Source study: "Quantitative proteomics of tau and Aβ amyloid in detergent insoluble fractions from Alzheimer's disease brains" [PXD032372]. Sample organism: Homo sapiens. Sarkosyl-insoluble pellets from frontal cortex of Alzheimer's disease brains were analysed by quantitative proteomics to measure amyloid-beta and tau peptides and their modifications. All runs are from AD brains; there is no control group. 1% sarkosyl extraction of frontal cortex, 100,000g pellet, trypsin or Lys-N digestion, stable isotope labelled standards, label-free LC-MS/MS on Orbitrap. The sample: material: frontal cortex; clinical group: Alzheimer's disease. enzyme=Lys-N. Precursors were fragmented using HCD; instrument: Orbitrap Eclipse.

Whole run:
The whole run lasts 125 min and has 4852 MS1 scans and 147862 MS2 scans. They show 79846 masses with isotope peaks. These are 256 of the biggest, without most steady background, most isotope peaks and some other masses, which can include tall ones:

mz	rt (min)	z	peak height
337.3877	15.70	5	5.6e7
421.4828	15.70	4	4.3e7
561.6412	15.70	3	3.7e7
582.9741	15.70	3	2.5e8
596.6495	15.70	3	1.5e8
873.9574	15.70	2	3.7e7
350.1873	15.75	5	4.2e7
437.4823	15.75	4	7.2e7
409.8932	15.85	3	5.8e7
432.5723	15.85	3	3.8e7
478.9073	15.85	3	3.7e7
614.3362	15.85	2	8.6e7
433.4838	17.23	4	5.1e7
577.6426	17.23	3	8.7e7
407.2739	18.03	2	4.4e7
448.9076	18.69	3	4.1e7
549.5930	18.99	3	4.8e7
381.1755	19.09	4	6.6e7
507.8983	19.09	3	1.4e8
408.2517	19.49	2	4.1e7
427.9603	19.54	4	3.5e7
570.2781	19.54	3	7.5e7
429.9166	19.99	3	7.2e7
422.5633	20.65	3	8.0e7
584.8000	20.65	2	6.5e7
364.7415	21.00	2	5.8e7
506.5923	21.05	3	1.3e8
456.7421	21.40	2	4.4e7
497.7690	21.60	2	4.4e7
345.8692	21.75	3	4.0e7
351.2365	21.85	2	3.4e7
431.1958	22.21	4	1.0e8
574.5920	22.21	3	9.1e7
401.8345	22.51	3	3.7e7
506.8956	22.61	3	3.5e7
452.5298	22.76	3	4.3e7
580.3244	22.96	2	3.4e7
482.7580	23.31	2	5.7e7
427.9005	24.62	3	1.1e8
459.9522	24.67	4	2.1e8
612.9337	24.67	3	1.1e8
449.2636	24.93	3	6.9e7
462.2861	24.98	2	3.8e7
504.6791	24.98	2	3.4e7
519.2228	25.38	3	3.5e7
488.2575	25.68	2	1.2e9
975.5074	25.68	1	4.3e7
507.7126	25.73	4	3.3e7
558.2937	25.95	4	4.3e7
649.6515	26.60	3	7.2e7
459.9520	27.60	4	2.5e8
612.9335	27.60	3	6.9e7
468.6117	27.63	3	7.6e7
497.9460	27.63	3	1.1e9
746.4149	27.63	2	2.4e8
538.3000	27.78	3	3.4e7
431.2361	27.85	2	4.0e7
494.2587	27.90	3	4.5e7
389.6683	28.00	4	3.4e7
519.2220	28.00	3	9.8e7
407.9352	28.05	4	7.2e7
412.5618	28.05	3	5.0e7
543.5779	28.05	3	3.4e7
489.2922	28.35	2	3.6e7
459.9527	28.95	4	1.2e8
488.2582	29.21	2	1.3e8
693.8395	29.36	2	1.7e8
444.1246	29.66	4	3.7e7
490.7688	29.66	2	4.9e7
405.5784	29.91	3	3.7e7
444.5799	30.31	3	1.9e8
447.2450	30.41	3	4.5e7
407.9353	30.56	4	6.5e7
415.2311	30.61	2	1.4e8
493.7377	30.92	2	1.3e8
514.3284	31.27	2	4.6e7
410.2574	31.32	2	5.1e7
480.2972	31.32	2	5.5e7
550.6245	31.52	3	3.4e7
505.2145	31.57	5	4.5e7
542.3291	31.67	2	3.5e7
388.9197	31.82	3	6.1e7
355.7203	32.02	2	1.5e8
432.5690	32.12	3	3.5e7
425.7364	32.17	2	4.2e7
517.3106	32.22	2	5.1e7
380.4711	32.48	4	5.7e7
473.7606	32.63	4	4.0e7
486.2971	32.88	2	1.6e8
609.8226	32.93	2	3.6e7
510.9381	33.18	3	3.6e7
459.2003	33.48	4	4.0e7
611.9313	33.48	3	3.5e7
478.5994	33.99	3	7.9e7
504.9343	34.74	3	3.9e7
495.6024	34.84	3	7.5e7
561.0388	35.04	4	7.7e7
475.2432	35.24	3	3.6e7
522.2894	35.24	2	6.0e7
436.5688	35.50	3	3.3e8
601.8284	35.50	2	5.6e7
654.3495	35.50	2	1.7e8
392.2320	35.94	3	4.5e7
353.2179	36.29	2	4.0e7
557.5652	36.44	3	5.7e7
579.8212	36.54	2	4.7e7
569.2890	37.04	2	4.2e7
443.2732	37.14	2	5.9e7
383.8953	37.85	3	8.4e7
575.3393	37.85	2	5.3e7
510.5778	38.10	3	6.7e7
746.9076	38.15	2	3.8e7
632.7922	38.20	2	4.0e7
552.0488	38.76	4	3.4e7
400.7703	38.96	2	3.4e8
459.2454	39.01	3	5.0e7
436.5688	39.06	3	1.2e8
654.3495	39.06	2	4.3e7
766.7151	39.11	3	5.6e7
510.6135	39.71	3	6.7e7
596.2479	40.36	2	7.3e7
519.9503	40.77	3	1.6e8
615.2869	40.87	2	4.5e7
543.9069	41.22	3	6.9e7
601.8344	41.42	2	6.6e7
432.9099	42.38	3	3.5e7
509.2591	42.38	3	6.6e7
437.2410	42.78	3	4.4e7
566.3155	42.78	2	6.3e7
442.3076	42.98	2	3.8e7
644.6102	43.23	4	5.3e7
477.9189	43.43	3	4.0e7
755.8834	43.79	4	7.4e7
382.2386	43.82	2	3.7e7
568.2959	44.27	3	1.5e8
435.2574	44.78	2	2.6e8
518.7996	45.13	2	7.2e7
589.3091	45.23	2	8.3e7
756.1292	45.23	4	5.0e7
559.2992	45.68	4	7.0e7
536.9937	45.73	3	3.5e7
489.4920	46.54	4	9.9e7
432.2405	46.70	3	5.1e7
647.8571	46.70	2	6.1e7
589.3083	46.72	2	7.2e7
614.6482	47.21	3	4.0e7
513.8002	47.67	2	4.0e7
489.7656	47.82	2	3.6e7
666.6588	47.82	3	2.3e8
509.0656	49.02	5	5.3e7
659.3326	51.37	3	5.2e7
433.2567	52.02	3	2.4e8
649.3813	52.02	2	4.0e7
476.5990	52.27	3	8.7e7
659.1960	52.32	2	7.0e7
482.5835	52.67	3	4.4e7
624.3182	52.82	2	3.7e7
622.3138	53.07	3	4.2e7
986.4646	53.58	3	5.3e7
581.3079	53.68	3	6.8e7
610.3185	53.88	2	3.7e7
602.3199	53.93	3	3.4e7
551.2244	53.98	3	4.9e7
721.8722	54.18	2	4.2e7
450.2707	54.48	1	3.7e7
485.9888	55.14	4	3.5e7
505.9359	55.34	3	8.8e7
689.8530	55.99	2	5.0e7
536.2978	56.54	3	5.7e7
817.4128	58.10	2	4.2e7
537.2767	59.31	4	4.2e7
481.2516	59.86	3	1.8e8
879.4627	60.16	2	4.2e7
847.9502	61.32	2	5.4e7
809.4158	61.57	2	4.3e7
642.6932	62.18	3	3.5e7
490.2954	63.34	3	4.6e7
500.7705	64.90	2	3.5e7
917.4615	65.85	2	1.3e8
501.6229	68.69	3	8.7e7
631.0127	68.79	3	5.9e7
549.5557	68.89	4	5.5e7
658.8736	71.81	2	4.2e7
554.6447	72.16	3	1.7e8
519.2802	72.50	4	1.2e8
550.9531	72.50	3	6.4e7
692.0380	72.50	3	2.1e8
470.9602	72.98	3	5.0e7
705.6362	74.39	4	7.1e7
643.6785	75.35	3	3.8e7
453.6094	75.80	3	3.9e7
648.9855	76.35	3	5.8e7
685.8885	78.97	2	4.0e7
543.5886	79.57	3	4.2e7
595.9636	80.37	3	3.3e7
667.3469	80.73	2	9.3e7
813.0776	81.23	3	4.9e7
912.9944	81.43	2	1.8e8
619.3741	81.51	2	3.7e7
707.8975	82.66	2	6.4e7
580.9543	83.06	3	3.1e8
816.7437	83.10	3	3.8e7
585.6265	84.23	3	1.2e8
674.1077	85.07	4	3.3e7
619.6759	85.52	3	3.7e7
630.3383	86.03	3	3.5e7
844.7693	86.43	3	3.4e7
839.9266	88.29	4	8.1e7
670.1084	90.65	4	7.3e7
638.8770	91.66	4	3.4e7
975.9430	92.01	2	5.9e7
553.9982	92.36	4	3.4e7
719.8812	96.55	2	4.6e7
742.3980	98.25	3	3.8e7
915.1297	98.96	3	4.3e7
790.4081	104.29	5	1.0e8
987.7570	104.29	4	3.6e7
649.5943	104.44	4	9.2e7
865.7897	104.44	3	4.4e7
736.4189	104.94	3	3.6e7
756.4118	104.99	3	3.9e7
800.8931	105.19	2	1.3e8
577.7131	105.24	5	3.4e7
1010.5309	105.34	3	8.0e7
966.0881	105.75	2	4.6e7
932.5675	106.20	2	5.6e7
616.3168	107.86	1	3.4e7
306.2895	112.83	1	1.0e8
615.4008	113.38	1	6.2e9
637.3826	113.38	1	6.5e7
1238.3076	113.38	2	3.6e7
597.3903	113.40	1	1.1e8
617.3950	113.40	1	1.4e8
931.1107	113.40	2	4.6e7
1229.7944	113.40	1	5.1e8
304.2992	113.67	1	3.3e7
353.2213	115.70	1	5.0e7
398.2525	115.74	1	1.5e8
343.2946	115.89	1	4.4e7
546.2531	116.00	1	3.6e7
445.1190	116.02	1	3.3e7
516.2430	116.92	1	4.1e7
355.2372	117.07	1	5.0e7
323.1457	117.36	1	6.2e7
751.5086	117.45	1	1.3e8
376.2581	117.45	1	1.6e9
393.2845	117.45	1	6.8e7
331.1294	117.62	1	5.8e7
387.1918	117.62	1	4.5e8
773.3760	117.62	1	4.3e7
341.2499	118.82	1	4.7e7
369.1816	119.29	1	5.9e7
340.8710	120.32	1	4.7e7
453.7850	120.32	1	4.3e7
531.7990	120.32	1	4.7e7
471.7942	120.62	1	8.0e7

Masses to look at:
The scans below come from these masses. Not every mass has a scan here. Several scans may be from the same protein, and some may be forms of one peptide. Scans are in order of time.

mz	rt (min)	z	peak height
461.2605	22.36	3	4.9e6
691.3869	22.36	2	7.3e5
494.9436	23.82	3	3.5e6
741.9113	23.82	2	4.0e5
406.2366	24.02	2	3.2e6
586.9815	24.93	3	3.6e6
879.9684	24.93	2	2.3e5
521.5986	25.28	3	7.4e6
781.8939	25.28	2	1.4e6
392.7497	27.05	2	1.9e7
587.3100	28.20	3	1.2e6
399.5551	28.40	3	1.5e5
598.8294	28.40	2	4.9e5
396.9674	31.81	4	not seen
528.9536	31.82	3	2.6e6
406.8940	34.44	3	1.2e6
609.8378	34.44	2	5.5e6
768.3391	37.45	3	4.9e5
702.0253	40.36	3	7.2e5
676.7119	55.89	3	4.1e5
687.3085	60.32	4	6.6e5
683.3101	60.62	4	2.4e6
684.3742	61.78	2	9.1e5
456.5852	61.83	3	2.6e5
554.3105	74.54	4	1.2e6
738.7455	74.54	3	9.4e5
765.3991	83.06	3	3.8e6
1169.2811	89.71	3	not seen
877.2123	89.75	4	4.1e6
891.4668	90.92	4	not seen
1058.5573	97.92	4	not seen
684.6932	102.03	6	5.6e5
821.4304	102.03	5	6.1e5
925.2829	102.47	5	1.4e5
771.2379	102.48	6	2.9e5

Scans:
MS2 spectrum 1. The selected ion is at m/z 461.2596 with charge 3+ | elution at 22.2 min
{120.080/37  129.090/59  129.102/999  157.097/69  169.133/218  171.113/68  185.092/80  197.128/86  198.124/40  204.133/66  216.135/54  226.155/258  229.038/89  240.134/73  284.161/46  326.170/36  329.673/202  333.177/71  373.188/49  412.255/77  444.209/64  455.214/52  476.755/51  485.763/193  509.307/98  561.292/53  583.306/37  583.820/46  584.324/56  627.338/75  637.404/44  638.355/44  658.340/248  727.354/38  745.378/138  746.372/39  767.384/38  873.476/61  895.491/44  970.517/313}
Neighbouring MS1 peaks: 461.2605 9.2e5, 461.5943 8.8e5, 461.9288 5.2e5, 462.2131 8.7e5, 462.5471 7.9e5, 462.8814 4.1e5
Top hit: KSPVPKSPVEEKG
Certainty: 99%
Protein: Neurofilament medium polypeptide (NEFM, P07197)
Ions assigned:
- 204.133: y2 +KG
- 333.177: y3 +E
- 561.292: y5 +VE
- 658.340: y6 +P
- 329.673: y6^2
- 745.378: y7 +S
- 373.188: y7^2
- 873.476: y8 +K
- 970.517: y9 +P
- 485.763: y9^2
- 583.820: y11^2 +PV
- 627.338: y12^2 +S
- 216.135: b2 +KS
- 157.097: b3^2 +P
- 412.255: b4 +V
- 509.307: b5 +P
- 637.404: b6 +K
- 444.209: y4-H2O
- 727.354: y7-H2O
- 476.755: y9-H2O^2
- 198.124: b2-H2O
- 169.133: internal PV-CO
- 185.092: internal SP
- 197.128: internal PV
- 226.155: internal PK
- 284.161: internal SPV
- 326.170: internal PVE
- 455.214: internal PVEE
- 583.306: internal PVEEK
- 584.324: y11^2+i

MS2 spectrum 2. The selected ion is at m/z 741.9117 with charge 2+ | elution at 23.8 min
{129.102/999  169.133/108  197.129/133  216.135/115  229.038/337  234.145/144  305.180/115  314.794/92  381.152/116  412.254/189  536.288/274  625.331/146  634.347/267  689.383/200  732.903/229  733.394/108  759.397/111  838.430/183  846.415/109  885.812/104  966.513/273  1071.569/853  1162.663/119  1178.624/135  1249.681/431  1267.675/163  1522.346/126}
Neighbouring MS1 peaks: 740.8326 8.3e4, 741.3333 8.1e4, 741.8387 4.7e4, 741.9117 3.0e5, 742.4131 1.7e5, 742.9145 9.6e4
Top hit: KSPVPKSPVEEAKS
Certainty: 99%
Protein: Neurofilament medium polypeptide (NEFM, P07197)
Ions assigned:
- 234.145: y2 +KS
- 305.180: y3 +A
- 759.397: y7
- 846.415: y8 +S
- 1071.569: y10 +PK
- 536.288: y10^2
- 1267.675: y12 +PV
- 634.347: y12^2
- 216.135: b2 +KS
- 412.254: b4 +PV
- 1178.624: b11
- 1249.681: b12 +A
- 625.331: b12^2
- 689.383: b13^2 +K
- 732.903: p-H2O^2
- 733.394: p-NH3^2
- 169.133: internal PV-CO
- 197.129: internal PV

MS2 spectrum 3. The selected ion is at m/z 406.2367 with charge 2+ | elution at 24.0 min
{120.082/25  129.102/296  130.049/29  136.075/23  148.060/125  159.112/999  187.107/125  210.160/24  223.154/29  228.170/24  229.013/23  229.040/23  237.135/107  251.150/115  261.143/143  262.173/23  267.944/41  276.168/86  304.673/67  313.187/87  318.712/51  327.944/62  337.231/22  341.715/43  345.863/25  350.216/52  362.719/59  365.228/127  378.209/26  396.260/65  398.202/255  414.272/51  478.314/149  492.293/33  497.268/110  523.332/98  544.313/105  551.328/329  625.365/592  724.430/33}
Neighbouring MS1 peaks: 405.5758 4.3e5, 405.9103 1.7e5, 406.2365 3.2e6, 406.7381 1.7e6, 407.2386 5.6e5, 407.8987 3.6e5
Top hit: SVKVHLE
Certainty: 99%
Protein: Neurofilament medium polypeptide (NEFM, P07197)
Ions assigned:
- 148.060: y1 +E
- 261.143: y2 +L
- 398.202: y3 +H
- 497.268: y4 +V
- 625.365: y5 +K
- 313.187: y5^2
- 724.430: y6 +V
- 362.719: y6^2
- 187.107: b2 +SV
- 414.272: b4 +KV
- 551.328: b5 +H
- 276.168: b5^2
- 130.049: y1-H2O
- 304.673: y5-NH3^2
- 396.260: b4-H2O
- 159.112: a2
- 523.332: a5
- 223.154: internal HL-CO
- 228.170: internal VK
- 237.135: internal VH
- 251.150: internal HL
- 350.216: internal VHL
- 365.228: internal KVH
- 478.314: internal KVHL

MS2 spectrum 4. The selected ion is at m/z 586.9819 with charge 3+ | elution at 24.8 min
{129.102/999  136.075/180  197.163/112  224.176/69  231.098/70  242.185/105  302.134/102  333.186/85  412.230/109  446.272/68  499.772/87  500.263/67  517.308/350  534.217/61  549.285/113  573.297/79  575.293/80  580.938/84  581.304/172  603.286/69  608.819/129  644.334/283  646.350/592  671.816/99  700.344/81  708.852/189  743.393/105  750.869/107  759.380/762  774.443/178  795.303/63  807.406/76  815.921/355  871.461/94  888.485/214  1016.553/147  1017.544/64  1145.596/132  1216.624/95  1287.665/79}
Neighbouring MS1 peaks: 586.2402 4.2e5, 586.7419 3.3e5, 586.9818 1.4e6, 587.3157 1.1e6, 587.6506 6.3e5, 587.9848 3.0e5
Top hit: KLTEAAEQNKEAIRSA
Certainty: 99%
Protein: Neurofilament medium polypeptide (NEFM, P07197)
Ions assigned:
- 333.186: y3 +RSA
- 446.272: y4 +I
- 517.308: y5 +A
- 646.350: y6 +E
- 774.443: y7 +K
- 888.485: y8 +N
- 1016.553: y9 +Q
- 1145.596: y10 +E
- 573.297: y10^2
- 1216.624: y11 +A
- 608.819: y11^2
- 1287.665: y12 +A
- 644.334: y12^2
- 708.852: y13^2 +E
- 759.380: y14^2 +T
- 815.921: y15^2 +L
- 242.185: b2 +KL
- 743.393: b7
- 871.461: b8 +Q
- 499.772: y9-H2O^2
- 500.263: y9-NH3^2
- 700.344: y13-NH3^2
- 750.869: y14-NH3^2
- 807.406: y15-NH3^2
- 224.176: b2-H2O
- 581.304: p-NH3^3
- 231.098: internal TE
- 302.134: internal TEA

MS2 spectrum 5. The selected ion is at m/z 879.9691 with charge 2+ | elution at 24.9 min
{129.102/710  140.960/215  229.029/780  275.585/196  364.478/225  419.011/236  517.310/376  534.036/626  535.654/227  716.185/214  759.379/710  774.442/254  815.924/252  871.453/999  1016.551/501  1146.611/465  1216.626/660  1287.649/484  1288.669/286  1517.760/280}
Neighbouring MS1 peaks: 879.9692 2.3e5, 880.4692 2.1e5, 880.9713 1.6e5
The same neutral mass as scan 4, at another charge and at about the same time. Shared peaks include scan 4's b8, y5, y7, y9, y11, y12, y14^2 and y15^2.
Top hit: KLTEAAEQNKEAIRSA
Certainty: 99%
Protein: Neurofilament medium polypeptide (NEFM, P07197)
Ions assigned:
- 517.310: y5
- 774.442: y7 +KE
- 1016.551: y9 +QN
- 1216.626: y11 +AE
- 1287.649: y12 +A
- 1517.760: y14 +TE
- 759.379: y14^2
- 815.924: y15^2 +L
- 871.453: b8

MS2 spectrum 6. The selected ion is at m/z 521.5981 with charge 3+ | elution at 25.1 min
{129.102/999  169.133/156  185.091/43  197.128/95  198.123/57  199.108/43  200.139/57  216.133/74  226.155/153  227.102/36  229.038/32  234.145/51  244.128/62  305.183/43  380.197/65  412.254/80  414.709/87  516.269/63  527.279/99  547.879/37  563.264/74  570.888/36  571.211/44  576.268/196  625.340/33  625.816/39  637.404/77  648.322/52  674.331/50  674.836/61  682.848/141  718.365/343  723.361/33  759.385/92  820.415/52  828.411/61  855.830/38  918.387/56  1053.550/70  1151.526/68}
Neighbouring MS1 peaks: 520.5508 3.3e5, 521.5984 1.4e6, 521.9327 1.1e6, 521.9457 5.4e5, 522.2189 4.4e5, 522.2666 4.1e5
Relative to scan 2, this peptide measures about 79.96 Da heavier. Shared peaks include scan 2's b2, b4, y2, y3 and y7. Moved by the same mass, divided by the ion's charge: scan 2's y10 to 1151.526, y10^2 to 576.268, y12^2 to 674.331.
Top hit: KSPVPKS(ph)PVEEAKS
Certainty: 99%
Protein: Neurofilament medium polypeptide (NEFM, P07197)
Ions assigned:
- 234.145: y2 +KS
- 305.183: y3 +A
- 563.264: y5 +EE
- 759.385: y7 +PV
- 380.197: y7^2
- 1151.526: y10 +PKS(ph)
- 576.268: y10^2
- 674.331: y12^2 +PV
- 216.133: b2 +KS
- 412.254: b4 +PV
- 637.404: b6 +PK
- 828.411: y8-H3PO4
- 414.709: y8-H3PO4^2
- 1053.550: y10-H3PO4
- 527.279: y10-H3PO4^2
- 625.340: y12-H3PO4^2
- 198.123: b2-H2O
- 199.108: b2-NH3
- 674.836: y12^2+i

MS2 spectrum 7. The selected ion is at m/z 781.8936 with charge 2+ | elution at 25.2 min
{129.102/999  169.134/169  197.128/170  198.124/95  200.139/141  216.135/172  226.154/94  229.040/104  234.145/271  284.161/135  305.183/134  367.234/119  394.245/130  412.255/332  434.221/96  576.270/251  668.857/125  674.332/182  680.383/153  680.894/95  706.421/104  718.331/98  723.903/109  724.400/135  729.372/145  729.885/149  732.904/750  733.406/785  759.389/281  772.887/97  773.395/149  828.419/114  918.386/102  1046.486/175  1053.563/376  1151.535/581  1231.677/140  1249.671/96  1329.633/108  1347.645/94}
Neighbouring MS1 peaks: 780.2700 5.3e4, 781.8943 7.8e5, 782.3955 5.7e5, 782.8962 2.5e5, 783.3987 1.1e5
Same neutral mass as scan 6, at another charge and at about the same time. Shared peaks include that scan's b2, b4, y2, y3, y7, y10, y10^2 and y12^2.
Top hit: KSPVPKS(ph)PVEEAKS
Certainty: 98%
Protein: Neurofilament medium polypeptide (NEFM, P07197)
Ions assigned:
- 234.145: y2 +KS
- 305.183: y3 +A
- 434.221: y4 +E
- 759.389: y7 +PVE
- 1151.535: y10 +PKS(ph)
- 576.270: y10^2
- 1347.645: y12 +PV
- 674.332: y12^2
- 216.135: b2 +KS
- 412.255: b4 +PV
- 1329.633: b12
- 729.372: b13^2 +K
- 1053.563: y10-H3PO4
- 1249.671: y12-H3PO4
- 668.857: y13-H3PO4^2
- 198.124: b2-H2O
- 394.245: b4-H2O
- 706.421: b7-H3PO4
- 1231.677: b12-H3PO4
- 680.383: b13-H3PO4^2
- 732.904: p-H3PO4^2
- 772.887: p-H2O^2
- 169.134: internal PV-CO
- 197.128: internal PV
- 200.139: internal AK
- 226.154: internal PK
- 284.161: internal SPV
- 733.406: p-H3PO4^2+i
- 773.395: p-H2O^2+i

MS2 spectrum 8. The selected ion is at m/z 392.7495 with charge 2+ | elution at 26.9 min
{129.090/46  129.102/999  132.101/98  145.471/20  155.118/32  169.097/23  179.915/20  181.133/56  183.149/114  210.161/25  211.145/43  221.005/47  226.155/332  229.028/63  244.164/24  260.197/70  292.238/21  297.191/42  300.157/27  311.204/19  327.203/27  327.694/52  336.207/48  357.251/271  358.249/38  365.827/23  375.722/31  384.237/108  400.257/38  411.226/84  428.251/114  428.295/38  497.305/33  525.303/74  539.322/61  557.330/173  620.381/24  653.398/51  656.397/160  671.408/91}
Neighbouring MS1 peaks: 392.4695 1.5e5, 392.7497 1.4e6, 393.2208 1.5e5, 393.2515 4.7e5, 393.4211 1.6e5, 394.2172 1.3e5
Top hit: KVEAPKL
Certainty: 90%
Protein: Neurofilament medium polypeptide (NEFM, P07197)
Ions assigned:
- 132.101: y1 +L
- 260.197: y2 +K
- 357.251: y3 +P
- 557.330: y5 +EA
- 656.397: y6 +V
- 428.251: b4
- 525.303: b5 +P
- 653.398: b6 +K
- 327.203: b6^2
- 539.322: y5-H2O
- 210.161: b2-H2O
- 211.145: b2-NH3
- 411.226: b4-NH3
- 400.257: a4
- 497.305: a5
- 384.237: p-NH3^2
- 297.191: internal APK
- 300.157: internal VEA

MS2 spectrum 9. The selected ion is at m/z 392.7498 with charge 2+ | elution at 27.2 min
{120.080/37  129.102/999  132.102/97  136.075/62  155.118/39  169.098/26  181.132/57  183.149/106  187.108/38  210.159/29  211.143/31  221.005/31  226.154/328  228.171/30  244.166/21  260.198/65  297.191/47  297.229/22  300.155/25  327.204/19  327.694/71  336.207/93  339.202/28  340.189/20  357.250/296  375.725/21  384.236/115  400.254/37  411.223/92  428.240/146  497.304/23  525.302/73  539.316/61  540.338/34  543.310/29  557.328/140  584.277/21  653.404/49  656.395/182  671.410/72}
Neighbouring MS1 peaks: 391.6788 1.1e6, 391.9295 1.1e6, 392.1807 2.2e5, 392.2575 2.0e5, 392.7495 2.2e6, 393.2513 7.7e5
Same precursor as scan 8 and at about the same time. Shared peaks include scan 8's b5, b6, b6^2, y1, y2, y3, y5 and y6.
Top hit: KVEAPKL
Certainty: 90%
Protein: Neurofilament medium polypeptide (NEFM, P07197)
Ions assigned:
- 132.102: y1 +L
- 260.198: y2 +K
- 357.250: y3 +P
- 557.328: y5 +EA
- 656.395: y6 +V
- 228.171: b2 +KV
- 525.302: b5 +EAP
- 653.404: b6 +K
- 327.204: b6^2
- 539.316: y5-H2O
- 210.159: b2-H2O
- 211.143: b2-NH3
- 339.202: b3-H2O
- 340.189: b3-NH3
- 411.223: b4-NH3
- 384.236: p-NH3^2
- 297.191: internal APK
- 300.155: internal VEA

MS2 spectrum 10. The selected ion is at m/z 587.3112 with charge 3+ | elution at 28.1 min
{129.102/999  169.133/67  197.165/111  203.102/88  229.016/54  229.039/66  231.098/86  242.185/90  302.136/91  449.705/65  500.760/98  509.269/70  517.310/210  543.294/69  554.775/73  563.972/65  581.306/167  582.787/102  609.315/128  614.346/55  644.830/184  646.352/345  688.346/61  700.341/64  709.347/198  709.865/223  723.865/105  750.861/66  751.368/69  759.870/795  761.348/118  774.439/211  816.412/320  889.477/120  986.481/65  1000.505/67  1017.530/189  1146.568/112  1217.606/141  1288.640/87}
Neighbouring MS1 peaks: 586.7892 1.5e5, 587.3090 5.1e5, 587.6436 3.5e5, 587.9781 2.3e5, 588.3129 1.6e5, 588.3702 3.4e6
Compared with scan 4, the neutral mass is about 0.99 Da heavier. Recurring here: scan 4's b2, y5, y6 and y7. Moved by the same mass, divided by the ion's charge: that scan's y8 to 889.477, y9 to 1017.530, y10 to 1146.568, y11 to 1217.606, y11^2 to 609.315.
Top hit: KLTEAAEQN(deam)KEAIRSA
Certainty: 98%
Protein: Neurofilament medium polypeptide (NEFM, P07197)
Ions assigned:
- 517.310: y5
- 646.352: y6 +E
- 774.439: y7 +K
- 889.477: y8 +N(deam)
- 1017.530: y9 +Q
- 509.269: y9^2
- 1146.568: y10 +E
- 1217.606: y11 +A
- 609.315: y11^2
- 1288.640: y12 +A
- 644.830: y12^2
- 709.347: y13^2 +E
- 759.870: y14^2 +T
- 816.412: y15^2 +L
- 242.185: b2 +KL
- 614.346: b6
- 986.481: b9 +EQN(deam)
- 1000.505: y9-NH3
- 500.760: y9-NH3^2
- 700.341: y13-H2O^2
- 750.861: y14-H2O^2
- 751.368: y14-NH3^2
- 581.306: p-H2O^3
- 203.102: internal TE-CO
- 231.098: internal TE
- 302.136: internal TEA

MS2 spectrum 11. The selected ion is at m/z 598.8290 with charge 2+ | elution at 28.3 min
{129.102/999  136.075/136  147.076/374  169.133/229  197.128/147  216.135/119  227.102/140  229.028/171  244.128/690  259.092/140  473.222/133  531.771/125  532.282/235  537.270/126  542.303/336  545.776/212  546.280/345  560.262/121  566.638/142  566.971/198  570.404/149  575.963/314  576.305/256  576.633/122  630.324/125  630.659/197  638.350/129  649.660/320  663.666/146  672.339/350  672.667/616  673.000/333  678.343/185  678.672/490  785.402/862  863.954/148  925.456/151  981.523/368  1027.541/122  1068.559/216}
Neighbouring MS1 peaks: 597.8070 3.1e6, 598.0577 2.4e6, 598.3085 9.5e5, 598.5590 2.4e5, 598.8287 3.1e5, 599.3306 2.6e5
Against scan 1, this peptide measures about 185.11 Da lighter. The peaks in common include scan 1's b2. Moved by the same mass: that scan's y6 to 473.222 (y4 here), y7 to 560.262 (y5 here), y9 to 785.402 (y7 here).
Top hit: KSPVPKSPVEE
Certainty: 99%
Protein: Neurofilament medium polypeptide (NEFM, P07197)
Ions assigned:
- 473.222: y4
- 560.262: y5 +S
- 785.402: y7 +PK
- 981.523: y9 +PV
- 1068.559: y10 +S
- 216.135: b2 +KS
- 259.092: y2-H2O

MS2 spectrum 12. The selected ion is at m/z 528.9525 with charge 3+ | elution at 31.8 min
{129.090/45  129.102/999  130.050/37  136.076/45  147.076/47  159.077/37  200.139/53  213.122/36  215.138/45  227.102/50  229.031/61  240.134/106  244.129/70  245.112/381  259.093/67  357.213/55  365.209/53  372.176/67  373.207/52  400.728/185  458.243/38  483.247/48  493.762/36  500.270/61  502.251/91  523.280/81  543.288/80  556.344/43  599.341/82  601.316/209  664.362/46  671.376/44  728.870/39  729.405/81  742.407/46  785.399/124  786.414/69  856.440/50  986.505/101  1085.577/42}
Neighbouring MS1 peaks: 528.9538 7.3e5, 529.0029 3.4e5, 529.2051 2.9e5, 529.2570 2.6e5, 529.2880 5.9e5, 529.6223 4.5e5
Top hit: KEELVADAKVEKPE
Certainty: 99%
Protein: Neurofilament medium polypeptide (NEFM, P07197)
Ions assigned:
- 245.112: y2 +PE
- 373.207: y3 +K
- 502.251: y4 +E
- 601.316: y5 +V
- 729.405: y6 +K
- 365.209: y6^2
- 400.728: y7^2 +A
- 458.243: y8^2 +D
- 986.505: y9 +A
- 493.762: y9^2
- 1085.577: y10 +V
- 543.288: y10^2
- 664.362: y12^2 +EL
- 728.870: y13^2 +E
- 500.270: b4
- 599.341: b5 +V
- 785.399: b7 +AD
- 856.440: b8 +A
- 130.050: y1-H2O
- 227.102: y2-H2O
- 240.134: b2-H2O
- 483.247: b4-NH3
- 523.280: p-NH3^3
- 200.139: internal AK
- 259.093: internal EE
- 357.213: internal KVE
- 372.176: internal EEL

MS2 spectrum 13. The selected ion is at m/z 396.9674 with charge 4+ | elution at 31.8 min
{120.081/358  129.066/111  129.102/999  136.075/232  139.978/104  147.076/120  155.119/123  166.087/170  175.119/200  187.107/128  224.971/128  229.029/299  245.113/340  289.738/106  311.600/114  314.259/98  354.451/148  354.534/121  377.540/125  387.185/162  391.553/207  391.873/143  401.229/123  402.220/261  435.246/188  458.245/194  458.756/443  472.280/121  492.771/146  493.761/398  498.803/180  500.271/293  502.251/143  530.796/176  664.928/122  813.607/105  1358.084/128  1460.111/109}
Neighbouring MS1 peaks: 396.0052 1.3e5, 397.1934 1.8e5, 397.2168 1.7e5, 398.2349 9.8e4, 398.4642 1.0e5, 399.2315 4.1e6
Same neutral mass as scan 12, at another charge and at about the same time. Shared peaks include scan 12's b4, y2, y4, y8^2 and y9^2.
Top hit: KEELVADAKVEKPE
Certainty: 99%
Protein: Neurofilament medium polypeptide (NEFM, P07197)
Ions assigned:
- 245.113: y2 +PE
- 187.107: y3^2 +K
- 502.251: y4 +E
- 458.245: y8^2
- 493.761: y9^2 +A
- 387.185: b3 +KEE
- 500.271: b4 +L
- 492.771: b9^2
- 472.280: a4

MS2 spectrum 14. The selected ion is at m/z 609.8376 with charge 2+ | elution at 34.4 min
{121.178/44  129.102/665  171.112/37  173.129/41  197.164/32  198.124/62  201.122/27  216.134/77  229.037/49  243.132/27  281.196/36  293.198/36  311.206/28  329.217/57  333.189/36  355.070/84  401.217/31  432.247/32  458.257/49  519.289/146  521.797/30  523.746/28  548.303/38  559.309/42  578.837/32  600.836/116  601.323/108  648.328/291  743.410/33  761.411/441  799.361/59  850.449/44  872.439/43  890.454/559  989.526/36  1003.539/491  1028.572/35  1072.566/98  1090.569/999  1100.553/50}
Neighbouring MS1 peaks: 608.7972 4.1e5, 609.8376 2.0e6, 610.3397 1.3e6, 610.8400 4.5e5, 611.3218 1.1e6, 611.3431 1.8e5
Top hit: KSIELESVRGT
Certainty: 99%
Protein: Neurofilament medium polypeptide (NEFM, P07197)
Ions assigned:
- 333.189: y3 +RGT
- 519.289: y5 +SV
- 648.328: y6 +E
- 761.411: y7 +L
- 890.454: y8 +E
- 1003.539: y9 +I
- 1090.569: y10 +S
- 216.134: b2 +KS
- 329.217: b3 +I
- 458.257: b4 +E
- 521.797: b9^2
- 872.439: y8-H2O
- 1072.566: y10-H2O
- 198.124: b2-H2O
- 311.206: b3-H2O
- 600.836: p-H2O^2
- 601.323: p-NH3^2
- 173.129: internal SI-CO
- 201.122: internal SI
- 243.132: internal IE

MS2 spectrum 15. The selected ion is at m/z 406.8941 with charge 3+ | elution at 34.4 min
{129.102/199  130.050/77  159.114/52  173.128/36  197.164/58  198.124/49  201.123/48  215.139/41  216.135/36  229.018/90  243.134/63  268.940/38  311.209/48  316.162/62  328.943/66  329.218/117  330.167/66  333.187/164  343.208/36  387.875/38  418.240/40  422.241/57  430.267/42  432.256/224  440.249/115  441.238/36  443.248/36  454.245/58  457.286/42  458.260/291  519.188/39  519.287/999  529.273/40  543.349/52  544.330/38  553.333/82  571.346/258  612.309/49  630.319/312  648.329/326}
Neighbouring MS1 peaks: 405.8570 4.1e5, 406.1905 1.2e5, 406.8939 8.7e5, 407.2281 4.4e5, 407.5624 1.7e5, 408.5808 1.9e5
The same neutral mass as scan 14, in a different charge state and at about the same time. Shared peaks include scan 14's b2, b3, b4, y3, y5 and y6.
Top hit: KSIELESVRGT
Certainty: 99%
Protein: Neurofilament medium polypeptide (NEFM, P07197)
Ions assigned:
- 333.187: y3 +RGT
- 432.256: y4 +V
- 519.287: y5 +S
- 648.329: y6 +E
- 216.135: b2 +KS
- 329.218: b3 +I
- 458.260: b4 +E
- 571.346: b5 +L
- 316.162: y3-NH3
- 630.319: y6-H2O
- 198.124: b2-H2O
- 311.209: b3-H2O
- 440.249: b4-H2O
- 441.238: b4-NH3
- 553.333: b5-H2O
- 430.267: a4
- 543.349: a5
- 173.128: internal SI-CO
- 201.123: internal SI
- 215.139: internal IE-CO
- 243.134: internal IE
- 330.167: internal SIE
- 343.208: internal SVR
- 443.248: internal SIEL

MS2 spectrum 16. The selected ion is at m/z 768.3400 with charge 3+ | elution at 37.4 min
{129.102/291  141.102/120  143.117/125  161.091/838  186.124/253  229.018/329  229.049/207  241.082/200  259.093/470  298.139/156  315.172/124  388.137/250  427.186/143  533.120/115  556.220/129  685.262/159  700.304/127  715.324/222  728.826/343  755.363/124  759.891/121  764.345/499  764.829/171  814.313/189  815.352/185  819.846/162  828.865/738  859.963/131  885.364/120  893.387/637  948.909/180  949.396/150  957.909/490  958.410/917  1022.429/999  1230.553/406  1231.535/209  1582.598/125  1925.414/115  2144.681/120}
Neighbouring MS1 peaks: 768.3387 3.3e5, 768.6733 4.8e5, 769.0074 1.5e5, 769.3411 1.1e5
Top hit: (cam)-KEAAEEKEEEPEAEEEEVAA
Certainty: 40%
Close rivals: K(cam)EAAEEKEEEPEAEEEEVAA [25%]; KE(cam)AAEEKEEEPEAEEEEVAA [15%]; anything else [20%]
Protein: Neurofilament medium polypeptide (NEFM, P07197), if the peptide is right
Ions assigned under the best match:
- 161.091: y2 +AA
- 186.124: b1 +(cam)-K
- 715.324: b6
- 1230.553: b10
- 728.826: b12^2 +PE
- 764.345: b13^2 +A
- 828.865: b14^2 +E
- 893.387: b15^2 +E
- 957.909: b16^2 +E
- 1022.429: b17^2 +E
- 958.410: y9-H2O
- 298.139: b2-NH3
- 948.909: b16-H2O^2
- 949.396: b16-NH3^2
- 241.082: internal EE-H2O
- 259.093: internal EE
- 388.137: internal EEE
- 427.186: internal EPEA

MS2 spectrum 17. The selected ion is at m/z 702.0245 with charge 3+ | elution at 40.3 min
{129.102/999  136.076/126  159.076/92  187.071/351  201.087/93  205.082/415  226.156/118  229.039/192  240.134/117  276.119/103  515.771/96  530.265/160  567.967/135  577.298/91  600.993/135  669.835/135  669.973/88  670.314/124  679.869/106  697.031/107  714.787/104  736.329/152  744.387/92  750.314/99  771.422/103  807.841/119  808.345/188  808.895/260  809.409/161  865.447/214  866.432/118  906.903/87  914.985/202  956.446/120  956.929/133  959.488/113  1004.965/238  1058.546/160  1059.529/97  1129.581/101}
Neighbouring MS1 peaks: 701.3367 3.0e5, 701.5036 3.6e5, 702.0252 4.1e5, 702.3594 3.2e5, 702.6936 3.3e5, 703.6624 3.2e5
Top hit: KVEEKSEEVATKEELVADA
Certainty: 90%
Protein: Neurofilament medium polypeptide (NEFM, P07197)
Ions assigned:
- 205.082: y2 +DA
- 276.119: y3 +A
- 1058.546: b9
- 1129.581: b10 +A
- 679.869: b12^2 +TK
- 744.387: b13^2 +E
- 808.895: b14^2 +E
- 865.447: b15^2 +L
- 914.985: b16^2 +V
- 187.071: y2-H2O

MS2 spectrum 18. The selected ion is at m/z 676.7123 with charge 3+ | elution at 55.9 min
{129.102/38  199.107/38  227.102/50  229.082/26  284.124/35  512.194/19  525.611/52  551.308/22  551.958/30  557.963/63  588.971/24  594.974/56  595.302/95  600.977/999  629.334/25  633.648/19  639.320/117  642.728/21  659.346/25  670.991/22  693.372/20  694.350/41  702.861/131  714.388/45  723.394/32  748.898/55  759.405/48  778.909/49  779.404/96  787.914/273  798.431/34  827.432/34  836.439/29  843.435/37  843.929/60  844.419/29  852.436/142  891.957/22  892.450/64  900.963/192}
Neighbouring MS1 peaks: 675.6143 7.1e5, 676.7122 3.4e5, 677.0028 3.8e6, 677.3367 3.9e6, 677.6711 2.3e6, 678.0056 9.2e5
Top hit: KKAESPVKEEAVAEVVTIT
Certainty: 60%
Close rivals: anything else [40%]
Protein: Neurofilament medium polypeptide (NEFM, P07197), if the peptide is right
Ions assigned:
- 129.102: b2^2 +KK
- 748.898: b14^2
- 798.431: b15^2 +V
- 723.394: b7-NH3

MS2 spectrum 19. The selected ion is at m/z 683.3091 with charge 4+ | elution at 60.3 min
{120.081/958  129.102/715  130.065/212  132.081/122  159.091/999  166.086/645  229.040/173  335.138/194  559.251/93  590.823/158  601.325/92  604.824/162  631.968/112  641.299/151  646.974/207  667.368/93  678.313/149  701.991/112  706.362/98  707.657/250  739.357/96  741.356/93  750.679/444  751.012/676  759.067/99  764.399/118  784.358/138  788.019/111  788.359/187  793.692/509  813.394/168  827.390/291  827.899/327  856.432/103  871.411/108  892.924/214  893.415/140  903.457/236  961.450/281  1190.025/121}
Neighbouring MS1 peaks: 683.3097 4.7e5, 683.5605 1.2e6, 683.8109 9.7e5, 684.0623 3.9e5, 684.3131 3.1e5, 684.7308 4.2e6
Top hit: KEIRSQLESHSDQN(deam)MHQAEEWF
Certainty: 65%
Close rivals: KEIRSQLESHSDQ(deam)NMHQAEEWF [20%]; anything else [15%]
Protein: Neurofilament medium polypeptide (NEFM, P07197)
Ions assigned under the best match:
- 166.086: y1 +F
- 604.824: b10^2
- 827.390: b14^2
- 892.924: b15^2 +M
- 961.450: b16^2 +H
- 641.299: b16^3
- 707.657: b18^3 +QA
- 750.679: b19^3 +E
- 1190.025: b20^2 +E
- 793.692: b20^3
- 120.081: imm F
- 159.091: imm W
- 751.012: b19^3+i
- 827.899: b14^2+i

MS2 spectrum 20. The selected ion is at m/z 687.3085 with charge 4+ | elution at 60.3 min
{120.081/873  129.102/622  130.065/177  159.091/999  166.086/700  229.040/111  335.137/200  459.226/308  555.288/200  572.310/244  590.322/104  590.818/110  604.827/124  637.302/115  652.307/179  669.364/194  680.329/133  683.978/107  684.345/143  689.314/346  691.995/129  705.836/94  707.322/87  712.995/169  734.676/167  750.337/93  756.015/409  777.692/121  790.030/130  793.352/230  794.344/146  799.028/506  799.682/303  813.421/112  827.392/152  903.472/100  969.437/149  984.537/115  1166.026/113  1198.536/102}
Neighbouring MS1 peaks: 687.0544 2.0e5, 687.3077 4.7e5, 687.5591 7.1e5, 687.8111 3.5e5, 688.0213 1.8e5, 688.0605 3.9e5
Top hit: KEIRSQLESHSDQN(deam)M(ox)HQAEEWF
Certainty: 70%
Close rivals: KEIRSQLESHSDQ(deam)NM(ox)HQAEEWF [15%]; anything else [15%]
Protein: Neurofilament medium polypeptide (NEFM, P07197)
Ions assigned under the best match:
- 166.086: y1 +F
- 984.537: b8
- 604.827: b10^2 +SH
- 827.392: b14^2
- 969.437: b16^2 +M(ox)H
- 689.314: b17^3 +Q
- 712.995: b18^3 +A
- 756.015: b19^3 +E
- 799.028: b20^3 +E
- 120.081: imm F
- 159.091: imm W

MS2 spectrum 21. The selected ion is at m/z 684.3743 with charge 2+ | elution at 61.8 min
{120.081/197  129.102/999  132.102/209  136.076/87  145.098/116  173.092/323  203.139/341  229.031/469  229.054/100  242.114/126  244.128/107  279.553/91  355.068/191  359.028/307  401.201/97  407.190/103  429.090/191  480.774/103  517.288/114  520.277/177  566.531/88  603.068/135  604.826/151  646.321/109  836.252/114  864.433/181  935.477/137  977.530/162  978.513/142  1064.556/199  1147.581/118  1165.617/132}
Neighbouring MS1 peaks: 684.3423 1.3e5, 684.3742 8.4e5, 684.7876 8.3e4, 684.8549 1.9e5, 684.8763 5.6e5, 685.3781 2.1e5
Top hit: KDYLKTDISTAL
Certainty: 99%
Protein: Neurofilament medium polypeptide (NEFM, P07197)
Ions assigned:
- 132.102: y1 +L
- 203.139: y2 +A
- 244.128: b2 +KD
- 407.190: b3 +Y
- 520.277: b4 +L
- 864.433: b7 +KTD
- 977.530: b8 +I
- 1064.556: b9 +S
- 1165.617: b10 +T
- 1147.581: b10-H2O
- 136.076: imm Y

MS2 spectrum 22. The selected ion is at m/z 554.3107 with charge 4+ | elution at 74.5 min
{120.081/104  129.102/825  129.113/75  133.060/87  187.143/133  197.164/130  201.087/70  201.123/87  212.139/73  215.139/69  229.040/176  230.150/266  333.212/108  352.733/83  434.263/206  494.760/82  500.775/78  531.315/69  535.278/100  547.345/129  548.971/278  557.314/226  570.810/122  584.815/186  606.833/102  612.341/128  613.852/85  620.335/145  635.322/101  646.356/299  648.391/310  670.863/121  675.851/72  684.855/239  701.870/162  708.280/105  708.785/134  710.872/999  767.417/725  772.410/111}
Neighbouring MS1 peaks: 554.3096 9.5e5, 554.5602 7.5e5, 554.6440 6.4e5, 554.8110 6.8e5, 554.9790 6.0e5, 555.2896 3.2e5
Top hit: KAESPVKEEAVAEVVTITKSV
Certainty: 90%
Protein: Neurofilament medium polypeptide (NEFM, P07197)
Ions assigned:
- 333.212: y3 +KSV
- 434.263: y4 +T
- 547.345: y5 +I
- 648.391: y6 +T
- 612.341: b6
- 535.278: b10^2
- 584.815: b11^2 +V
- 620.335: b12^2 +A
- 684.855: b13^2 +E
- 675.851: b13-H2O^2

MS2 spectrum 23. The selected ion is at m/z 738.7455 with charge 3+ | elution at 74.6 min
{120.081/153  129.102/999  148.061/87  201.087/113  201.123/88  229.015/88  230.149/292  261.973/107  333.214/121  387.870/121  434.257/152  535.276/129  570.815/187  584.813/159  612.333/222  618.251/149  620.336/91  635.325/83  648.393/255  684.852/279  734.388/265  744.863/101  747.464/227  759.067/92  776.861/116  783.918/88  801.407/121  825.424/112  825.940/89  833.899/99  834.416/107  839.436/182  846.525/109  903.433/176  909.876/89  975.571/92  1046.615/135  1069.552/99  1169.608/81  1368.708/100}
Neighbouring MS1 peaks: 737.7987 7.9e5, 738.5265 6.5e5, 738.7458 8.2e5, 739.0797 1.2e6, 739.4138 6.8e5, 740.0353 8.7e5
The same neutral mass as scan 22, at another charge and at about the same time. Shared peaks include scan 22's b6, b10^2, b11^2, b12^2, b13^2, y3, y4 and y6.
Top hit: KAESPVKEEAVAEVVTITKSV
Certainty: 90%
Protein: Neurofilament medium polypeptide (NEFM, P07197)
Ions assigned:
- 333.214: y3 +KSV
- 434.257: y4 +T
- 648.393: y6 +TI
- 747.464: y7 +V
- 846.525: y8 +V
- 975.571: y9 +E
- 1046.615: y10 +A
- 612.333: b6
- 1069.552: b10
- 535.276: b10^2
- 584.813: b11^2 +V
- 620.336: b12^2 +A
- 1368.708: b13 +E
- 684.852: b13^2
- 734.388: b14^2 +V
- 783.918: b15^2 +V
- 825.940: b16-NH3^2
- 201.087: internal AE
- 201.123: internal VT
- 230.149: internal TK

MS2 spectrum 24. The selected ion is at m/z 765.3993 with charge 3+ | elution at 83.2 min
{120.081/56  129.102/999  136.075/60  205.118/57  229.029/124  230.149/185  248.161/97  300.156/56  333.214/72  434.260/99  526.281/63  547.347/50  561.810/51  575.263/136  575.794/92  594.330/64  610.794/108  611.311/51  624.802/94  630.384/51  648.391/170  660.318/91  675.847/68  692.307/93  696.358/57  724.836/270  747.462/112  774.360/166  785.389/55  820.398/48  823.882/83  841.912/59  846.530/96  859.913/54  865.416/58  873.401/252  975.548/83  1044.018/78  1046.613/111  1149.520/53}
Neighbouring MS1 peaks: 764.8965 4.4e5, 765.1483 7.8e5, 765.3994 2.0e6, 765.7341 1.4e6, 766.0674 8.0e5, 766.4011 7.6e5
Compared with scan 23, the neutral mass is about 79.96 Da heavier. Recurring here: scan 23's y3, y4, y6, y7, y8 and y10. Shifted by that mass, divided by the ion's charge: that scan's b6 to 692.307, b10 to 1149.520, b10^2 to 575.263, b11^2 to 624.802, b12^2 to 660.318.
Top hit: KAES(ph)PVKEEAVAEVVTITKSV
Certainty: 90%
Protein: Neurofilament medium polypeptide (NEFM, P07197)
Ions assigned:
- 205.118: y2 +SV
- 333.214: y3 +K
- 434.260: y4 +T
- 547.347: y5 +I
- 648.391: y6 +T
- 747.462: y7 +V
- 846.530: y8 +V
- 1046.613: y10 +AE
- 692.307: b6
- 820.398: b7 +K
- 1149.520: b10 +EEA
- 575.263: b10^2
- 624.802: b11^2 +V
- 660.318: b12^2 +A
- 724.836: b13^2 +E
- 630.384: y6-H2O
- 594.330: b6-H3PO4
- 526.281: b10-H3PO4^2
- 675.847: b13-H3PO4^2
- 865.416: b16-H2O^2
- 230.149: internal TK
- 300.156: internal EAV

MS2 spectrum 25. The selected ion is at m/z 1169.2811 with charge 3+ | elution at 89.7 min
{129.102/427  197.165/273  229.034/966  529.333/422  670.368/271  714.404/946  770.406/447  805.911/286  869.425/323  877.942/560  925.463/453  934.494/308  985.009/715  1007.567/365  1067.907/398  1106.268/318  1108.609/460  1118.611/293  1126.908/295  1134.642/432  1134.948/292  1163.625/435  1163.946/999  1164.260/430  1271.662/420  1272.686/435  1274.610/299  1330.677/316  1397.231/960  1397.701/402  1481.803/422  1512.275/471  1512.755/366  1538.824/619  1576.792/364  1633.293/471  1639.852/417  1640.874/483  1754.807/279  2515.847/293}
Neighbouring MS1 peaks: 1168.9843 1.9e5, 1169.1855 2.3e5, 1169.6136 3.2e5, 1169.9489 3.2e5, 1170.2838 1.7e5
Top hit: KLLEGEETRFSTFAGSITGPLYTHRPPITISS
Certainty: 90%
Protein: Neurofilament medium polypeptide (NEFM, P07197)
Ions assigned:
- 714.404: y7
- 1007.567: y9 +HR
- 1108.609: y10 +T
- 1271.662: y11 +Y
- 1481.803: y13 +PL
- 1538.824: y14 +G
- 1639.852: y15 +T
- 670.368: b6
- 925.463: b17-NH3^2
- 1163.625: p-NH3^3

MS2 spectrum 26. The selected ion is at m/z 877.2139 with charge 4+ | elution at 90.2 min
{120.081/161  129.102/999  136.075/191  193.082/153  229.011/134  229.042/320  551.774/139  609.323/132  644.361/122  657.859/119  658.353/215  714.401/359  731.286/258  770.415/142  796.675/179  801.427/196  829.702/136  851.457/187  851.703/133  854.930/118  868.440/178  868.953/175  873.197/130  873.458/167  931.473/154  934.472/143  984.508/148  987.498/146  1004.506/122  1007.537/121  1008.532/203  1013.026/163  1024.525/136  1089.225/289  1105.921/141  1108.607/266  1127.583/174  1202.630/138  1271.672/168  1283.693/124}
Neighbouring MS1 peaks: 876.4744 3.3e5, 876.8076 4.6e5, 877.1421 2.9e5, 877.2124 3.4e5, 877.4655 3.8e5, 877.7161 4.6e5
The same neutral mass as scan 25, in a different charge state and at about the same time. Recurring here: that scan's y7, y10 and y11.
Top hit: KLLEGEETRFSTFAGSITGPLYTHRPPITISS
Certainty: 60%
Close rivals: anything else [40%]
Protein: Neurofilament medium polypeptide (NEFM, P07197), if the peptide is right
Ions assigned:
- 193.082: y2 +SS
- 714.401: y7
- 1108.607: y10 +THR
- 1271.672: y11 +Y
- 984.508: b18^2
- 1013.026: b19^2 +G
- 931.473: b25^3
- 868.440: b16-H2O^2
- 1004.506: b19-NH3^2
- 120.081: imm F
- 136.075: imm Y

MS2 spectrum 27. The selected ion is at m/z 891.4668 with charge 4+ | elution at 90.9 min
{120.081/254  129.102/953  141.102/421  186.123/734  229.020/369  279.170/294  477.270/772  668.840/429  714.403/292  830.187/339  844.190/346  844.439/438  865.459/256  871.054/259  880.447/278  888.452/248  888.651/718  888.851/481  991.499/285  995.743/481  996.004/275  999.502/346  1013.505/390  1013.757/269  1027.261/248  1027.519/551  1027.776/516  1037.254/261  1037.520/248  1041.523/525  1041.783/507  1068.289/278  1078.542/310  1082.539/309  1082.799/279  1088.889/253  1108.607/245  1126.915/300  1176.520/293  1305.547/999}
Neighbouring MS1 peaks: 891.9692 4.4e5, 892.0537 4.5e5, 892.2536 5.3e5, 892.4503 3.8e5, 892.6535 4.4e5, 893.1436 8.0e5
Top hit: unknown

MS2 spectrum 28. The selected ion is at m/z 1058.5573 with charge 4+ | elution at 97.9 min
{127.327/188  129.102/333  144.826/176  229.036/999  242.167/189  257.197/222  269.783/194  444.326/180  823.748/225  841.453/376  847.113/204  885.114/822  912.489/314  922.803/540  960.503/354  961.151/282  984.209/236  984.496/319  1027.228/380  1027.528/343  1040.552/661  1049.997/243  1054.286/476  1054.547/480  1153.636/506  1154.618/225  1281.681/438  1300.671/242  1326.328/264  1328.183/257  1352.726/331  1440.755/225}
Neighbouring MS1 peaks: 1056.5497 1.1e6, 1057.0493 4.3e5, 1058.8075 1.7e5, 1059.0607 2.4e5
Top hit: KKVQSLQDEVAFLRSNHEEEVADLLAQIQASHITVER
Certainty: 90%
Protein: Neurofilament medium polypeptide (NEFM, P07197)
Ions assigned:
- 841.453: y7
- 912.489: y8 +A
- 1040.552: y9 +Q
- 1153.636: y10 +I
- 1281.681: y11 +Q
- 1352.726: y12 +A
- 257.197: b2 +KK
- 129.102: b2^2
- 885.114: b23^3
- 922.803: b24^3 +L
- 960.503: b25^3 +L

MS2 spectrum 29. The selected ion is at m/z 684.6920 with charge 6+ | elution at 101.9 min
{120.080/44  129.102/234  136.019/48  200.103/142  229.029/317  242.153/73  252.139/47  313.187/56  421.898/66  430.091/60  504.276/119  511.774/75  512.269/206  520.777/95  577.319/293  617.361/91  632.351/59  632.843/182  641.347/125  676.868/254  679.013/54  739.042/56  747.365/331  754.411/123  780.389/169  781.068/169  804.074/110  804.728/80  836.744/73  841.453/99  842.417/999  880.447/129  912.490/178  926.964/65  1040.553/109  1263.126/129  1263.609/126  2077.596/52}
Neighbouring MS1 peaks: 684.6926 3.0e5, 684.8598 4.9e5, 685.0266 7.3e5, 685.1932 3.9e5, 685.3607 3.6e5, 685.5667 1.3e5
Against scan 28, the neutral mass is about 128.09 Da lighter. The peaks in common include scan 28's y7, y8 and y9. Shifted by that mass, divided by the ion's charge: scan 28's b23^3 to 842.417 (b22^3 here).
Top hit: KVQSLQDEVAFLRSNHEEEVADLLAQIQASHITVER
Certainty: 90%
Protein: Neurofilament medium polypeptide (NEFM, P07197)
Ions assigned:
- 504.276: y4
- 617.361: y5 +I
- 754.411: y6 +H
- 841.453: y7 +S
- 912.490: y8 +A
- 1040.553: y9 +Q
- 520.777: y9^2
- 577.319: y10^2 +I
- 641.347: y11^2 +Q
- 676.868: y12^2 +A
- 747.365: b19^3
- 780.389: b20^3 +V
- 804.074: b21^3 +A
- 1263.126: b22^2 +D
- 842.417: b22^3
- 511.774: y9-H2O^2
- 512.269: y9-NH3^2
- 632.351: y11-H2O^2
- 632.843: y11-NH3^2
- 200.103: internal AQ
- 313.187: internal LAQ
- 120.080: imm F

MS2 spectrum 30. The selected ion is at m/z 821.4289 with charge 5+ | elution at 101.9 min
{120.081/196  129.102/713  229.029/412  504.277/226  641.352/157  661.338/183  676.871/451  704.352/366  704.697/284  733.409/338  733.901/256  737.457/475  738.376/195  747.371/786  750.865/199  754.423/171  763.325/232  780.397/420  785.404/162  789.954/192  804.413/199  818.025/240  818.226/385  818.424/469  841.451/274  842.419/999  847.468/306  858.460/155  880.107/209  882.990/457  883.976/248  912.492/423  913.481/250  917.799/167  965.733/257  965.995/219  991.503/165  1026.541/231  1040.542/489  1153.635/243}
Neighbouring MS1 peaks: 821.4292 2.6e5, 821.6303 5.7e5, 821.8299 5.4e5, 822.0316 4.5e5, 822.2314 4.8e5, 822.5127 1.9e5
The same neutral mass as scan 29, at another charge and at about the same time. Recurring here: scan 29's b22^3, y4, y6, y7, y8, y9, y11^2 and y12^2.
Top hit: KVQSLQDEVAFLRSNHEEEVADLLAQIQASHITVER
Certainty: 90%
Protein: Neurofilament medium polypeptide (NEFM, P07197)
Ions assigned:
- 504.277: y4
- 754.423: y6 +HI
- 841.451: y7 +S
- 912.492: y8 +A
- 1040.542: y9 +Q
- 1153.635: y10 +I
- 641.352: y11^2 +Q
- 676.871: y12^2 +A
- 733.409: y13^2 +L
- 789.954: y14^2 +L
- 847.468: y15^2 +D
- 882.990: y16^2 +A
- 858.460: b15^2
- 991.503: b17^2 +HE
- 661.338: b17^3
- 704.352: b18^3 +E
- 747.371: b19^3 +E
- 780.397: b20^3 +V
- 842.419: b22^3 +AD
- 880.107: b23^3 +L
- 917.799: b24^3 +L
- 818.025: p-NH3^5
- 1026.541: p^4
- 120.081: imm F
- 818.226: p-NH3^5+i
- 818.424: p-NH3^5+2i

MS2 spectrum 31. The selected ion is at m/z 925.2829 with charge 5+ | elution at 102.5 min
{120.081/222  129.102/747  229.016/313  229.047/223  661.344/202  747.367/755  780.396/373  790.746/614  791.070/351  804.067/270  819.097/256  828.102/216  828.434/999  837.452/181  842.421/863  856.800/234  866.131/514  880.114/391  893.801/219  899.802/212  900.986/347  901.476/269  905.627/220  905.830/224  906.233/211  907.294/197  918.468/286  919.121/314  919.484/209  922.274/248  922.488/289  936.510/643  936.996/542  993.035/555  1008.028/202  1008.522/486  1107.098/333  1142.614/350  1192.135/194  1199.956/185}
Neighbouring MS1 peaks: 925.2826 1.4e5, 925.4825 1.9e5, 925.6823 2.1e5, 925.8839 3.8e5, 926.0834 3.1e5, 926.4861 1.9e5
Relative to scan 29, this peptide measures about 519.27 Da heavier. Shared peaks include scan 29's b19^3, b20^3, b21^3 and b22^3. Shifted by that mass, divided by the ion's charge: that scan's y11^2 to 900.986 (y15^2 here), y12^2 to 936.510 (y16^2 here).
Top hit: KVQSLQDEVAFLRSNHEEEVADLLAQIQASHITVERKDYL
Certainty: 60%
Close rivals: anything else [40%]
Protein: Neurofilament medium polypeptide (NEFM, P07197), if the peptide is right
Ions assigned:
- 922.488: y7
- 900.986: y15^2
- 936.510: y16^2 +A
- 993.035: y17^2 +L
- 1107.098: y19^2 +DL
- 1142.614: y20^2 +A
- 1192.135: y21^2 +V
- 661.344: b17^3
- 747.367: b19^3 +EE
- 780.396: b20^3 +V
- 804.067: b21^3 +A
- 842.421: b22^3 +D
- 880.114: b23^3 +L
- 828.434: y14-NH3^2
- 918.468: b16-NH3^2
- 120.081: imm F

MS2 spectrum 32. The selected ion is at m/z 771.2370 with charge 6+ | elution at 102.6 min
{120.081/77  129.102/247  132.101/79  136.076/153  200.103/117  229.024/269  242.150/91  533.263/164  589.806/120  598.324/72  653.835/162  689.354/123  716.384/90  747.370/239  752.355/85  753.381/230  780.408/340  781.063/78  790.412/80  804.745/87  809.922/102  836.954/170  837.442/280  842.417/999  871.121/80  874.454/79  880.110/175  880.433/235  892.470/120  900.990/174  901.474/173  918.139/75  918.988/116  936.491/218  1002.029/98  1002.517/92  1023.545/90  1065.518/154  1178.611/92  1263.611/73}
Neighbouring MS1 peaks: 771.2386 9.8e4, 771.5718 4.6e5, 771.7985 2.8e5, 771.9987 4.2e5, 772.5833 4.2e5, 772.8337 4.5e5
Against scan 29, this peptide measures about 519.27 Da heavier. Recurring here: scan 29's b19^3 and b22^3. Moved by the same mass, divided by the ion's charge: scan 29's y4 to 1023.545 (y8 here), y9^2 to 780.408 (y13^2 here), y10^2 to 836.954 (y14^2 here), y11^2 to 900.990 (y15^2 here), y12^2 to 936.491 (y16^2 here).
Top hit: KVQSLQDEVAFLRSNHEEEVADLLAQIQASHITVERKDYL
Certainty: 90%
Protein: Neurofilament medium polypeptide (NEFM, P07197)
Ions assigned:
- 132.101: y1 +L
- 1023.545: y8
- 716.384: y12^2
- 780.408: y13^2 +Q
- 836.954: y14^2 +I
- 900.990: y15^2 +Q
- 936.491: y16^2 +A
- 747.370: b19^3
- 842.417: b22^3 +VAD
- 880.110: b23^3 +L
- 892.470: y15-NH3^2
- 200.103: internal AQ
- 242.150: internal LQ
- 120.081: imm F
- 136.076: imm Y

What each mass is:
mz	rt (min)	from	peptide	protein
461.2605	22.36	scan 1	KSPVPKSPVEEKG	NEFM
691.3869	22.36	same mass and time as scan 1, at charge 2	KSPVPKSPVEEKG	NEFM
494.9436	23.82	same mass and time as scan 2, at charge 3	KSPVPKSPVEEAKS	NEFM
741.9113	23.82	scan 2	KSPVPKSPVEEAKS	NEFM
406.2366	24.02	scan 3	SVKVHLE	NEFM
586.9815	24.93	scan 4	KLTEAAEQNKEAIRSA	NEFM
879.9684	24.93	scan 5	KLTEAAEQNKEAIRSA	NEFM
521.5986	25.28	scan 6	KSPVPKS(ph)PVEEAKS	NEFM
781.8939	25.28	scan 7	KSPVPKS(ph)PVEEAKS	NEFM
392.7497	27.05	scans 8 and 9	KVEAPKL	NEFM
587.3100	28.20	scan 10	KLTEAAEQN(deam)KEAIRSA	NEFM
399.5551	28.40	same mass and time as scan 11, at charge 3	KSPVPKSPVEE	NEFM
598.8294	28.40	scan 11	KSPVPKSPVEE	NEFM
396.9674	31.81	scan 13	KEELVADAKVEKPE	NEFM
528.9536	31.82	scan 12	KEELVADAKVEKPE	NEFM
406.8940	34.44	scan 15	KSIELESVRGT	NEFM
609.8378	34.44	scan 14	KSIELESVRGT	NEFM
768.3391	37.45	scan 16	(cam)-KEAAEEKEEEPEAEEEEVAA (only a guess)	NEFM, if the peptide is right
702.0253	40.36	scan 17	KVEEKSEEVATKEELVADA	NEFM
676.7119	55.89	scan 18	KKAESPVKEEAVAEVVTIT (uncertain)	NEFM, if the peptide is right
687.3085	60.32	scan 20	KEIRSQLESHSDQN(deam)M(ox)HQAEEWF (site uncertain)	NEFM
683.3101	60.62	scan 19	KEIRSQLESHSDQN(deam)MHQAEEWF (site uncertain)	NEFM
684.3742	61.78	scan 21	KDYLKTDISTAL	NEFM
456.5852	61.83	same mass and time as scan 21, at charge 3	KDYLKTDISTAL	NEFM
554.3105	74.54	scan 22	KAESPVKEEAVAEVVTITKSV	NEFM
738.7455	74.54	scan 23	KAESPVKEEAVAEVVTITKSV	NEFM
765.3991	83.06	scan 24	KAES(ph)PVKEEAVAEVVTITKSV	NEFM
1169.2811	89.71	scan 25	KLLEGEETRFSTFAGSITGPLYTHRPPITISS	NEFM
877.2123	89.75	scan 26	KLLEGEETRFSTFAGSITGPLYTHRPPITISS (uncertain)	NEFM, if the peptide is right
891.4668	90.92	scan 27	unknown	-
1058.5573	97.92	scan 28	KKVQSLQDEVAFLRSNHEEEVADLLAQIQASHITVER	NEFM
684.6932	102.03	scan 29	KVQSLQDEVAFLRSNHEEEVADLLAQIQASHITVER	NEFM
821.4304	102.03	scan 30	KVQSLQDEVAFLRSNHEEEVADLLAQIQASHITVER	NEFM
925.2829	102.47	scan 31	KVQSLQDEVAFLRSNHEEEVADLLAQIQASHITVERKDYL (uncertain)	NEFM, if the peptide is right
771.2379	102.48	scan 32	KVQSLQDEVAFLRSNHEEEVADLLAQIQASHITVERKDYL	NEFM

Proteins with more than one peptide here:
- Scans 1, 2, 3, 4, 5, 6, 7, 8, 9, 10, 11, 12, 13, 14, 15, 17, 19, 20, 21, 22, 23, 24, 25, 28, 29, 30 and 32: 16 peptides of Neurofilament medium polypeptide (NEFM, P07197). These scans cover residues 222-292, 298-313, 327-337, 403-434, 440-446, 587-611, 614-626, 679-692 and 733-758 of its 916 residues. Scans 16, 18, 26 and 31 may belong here too.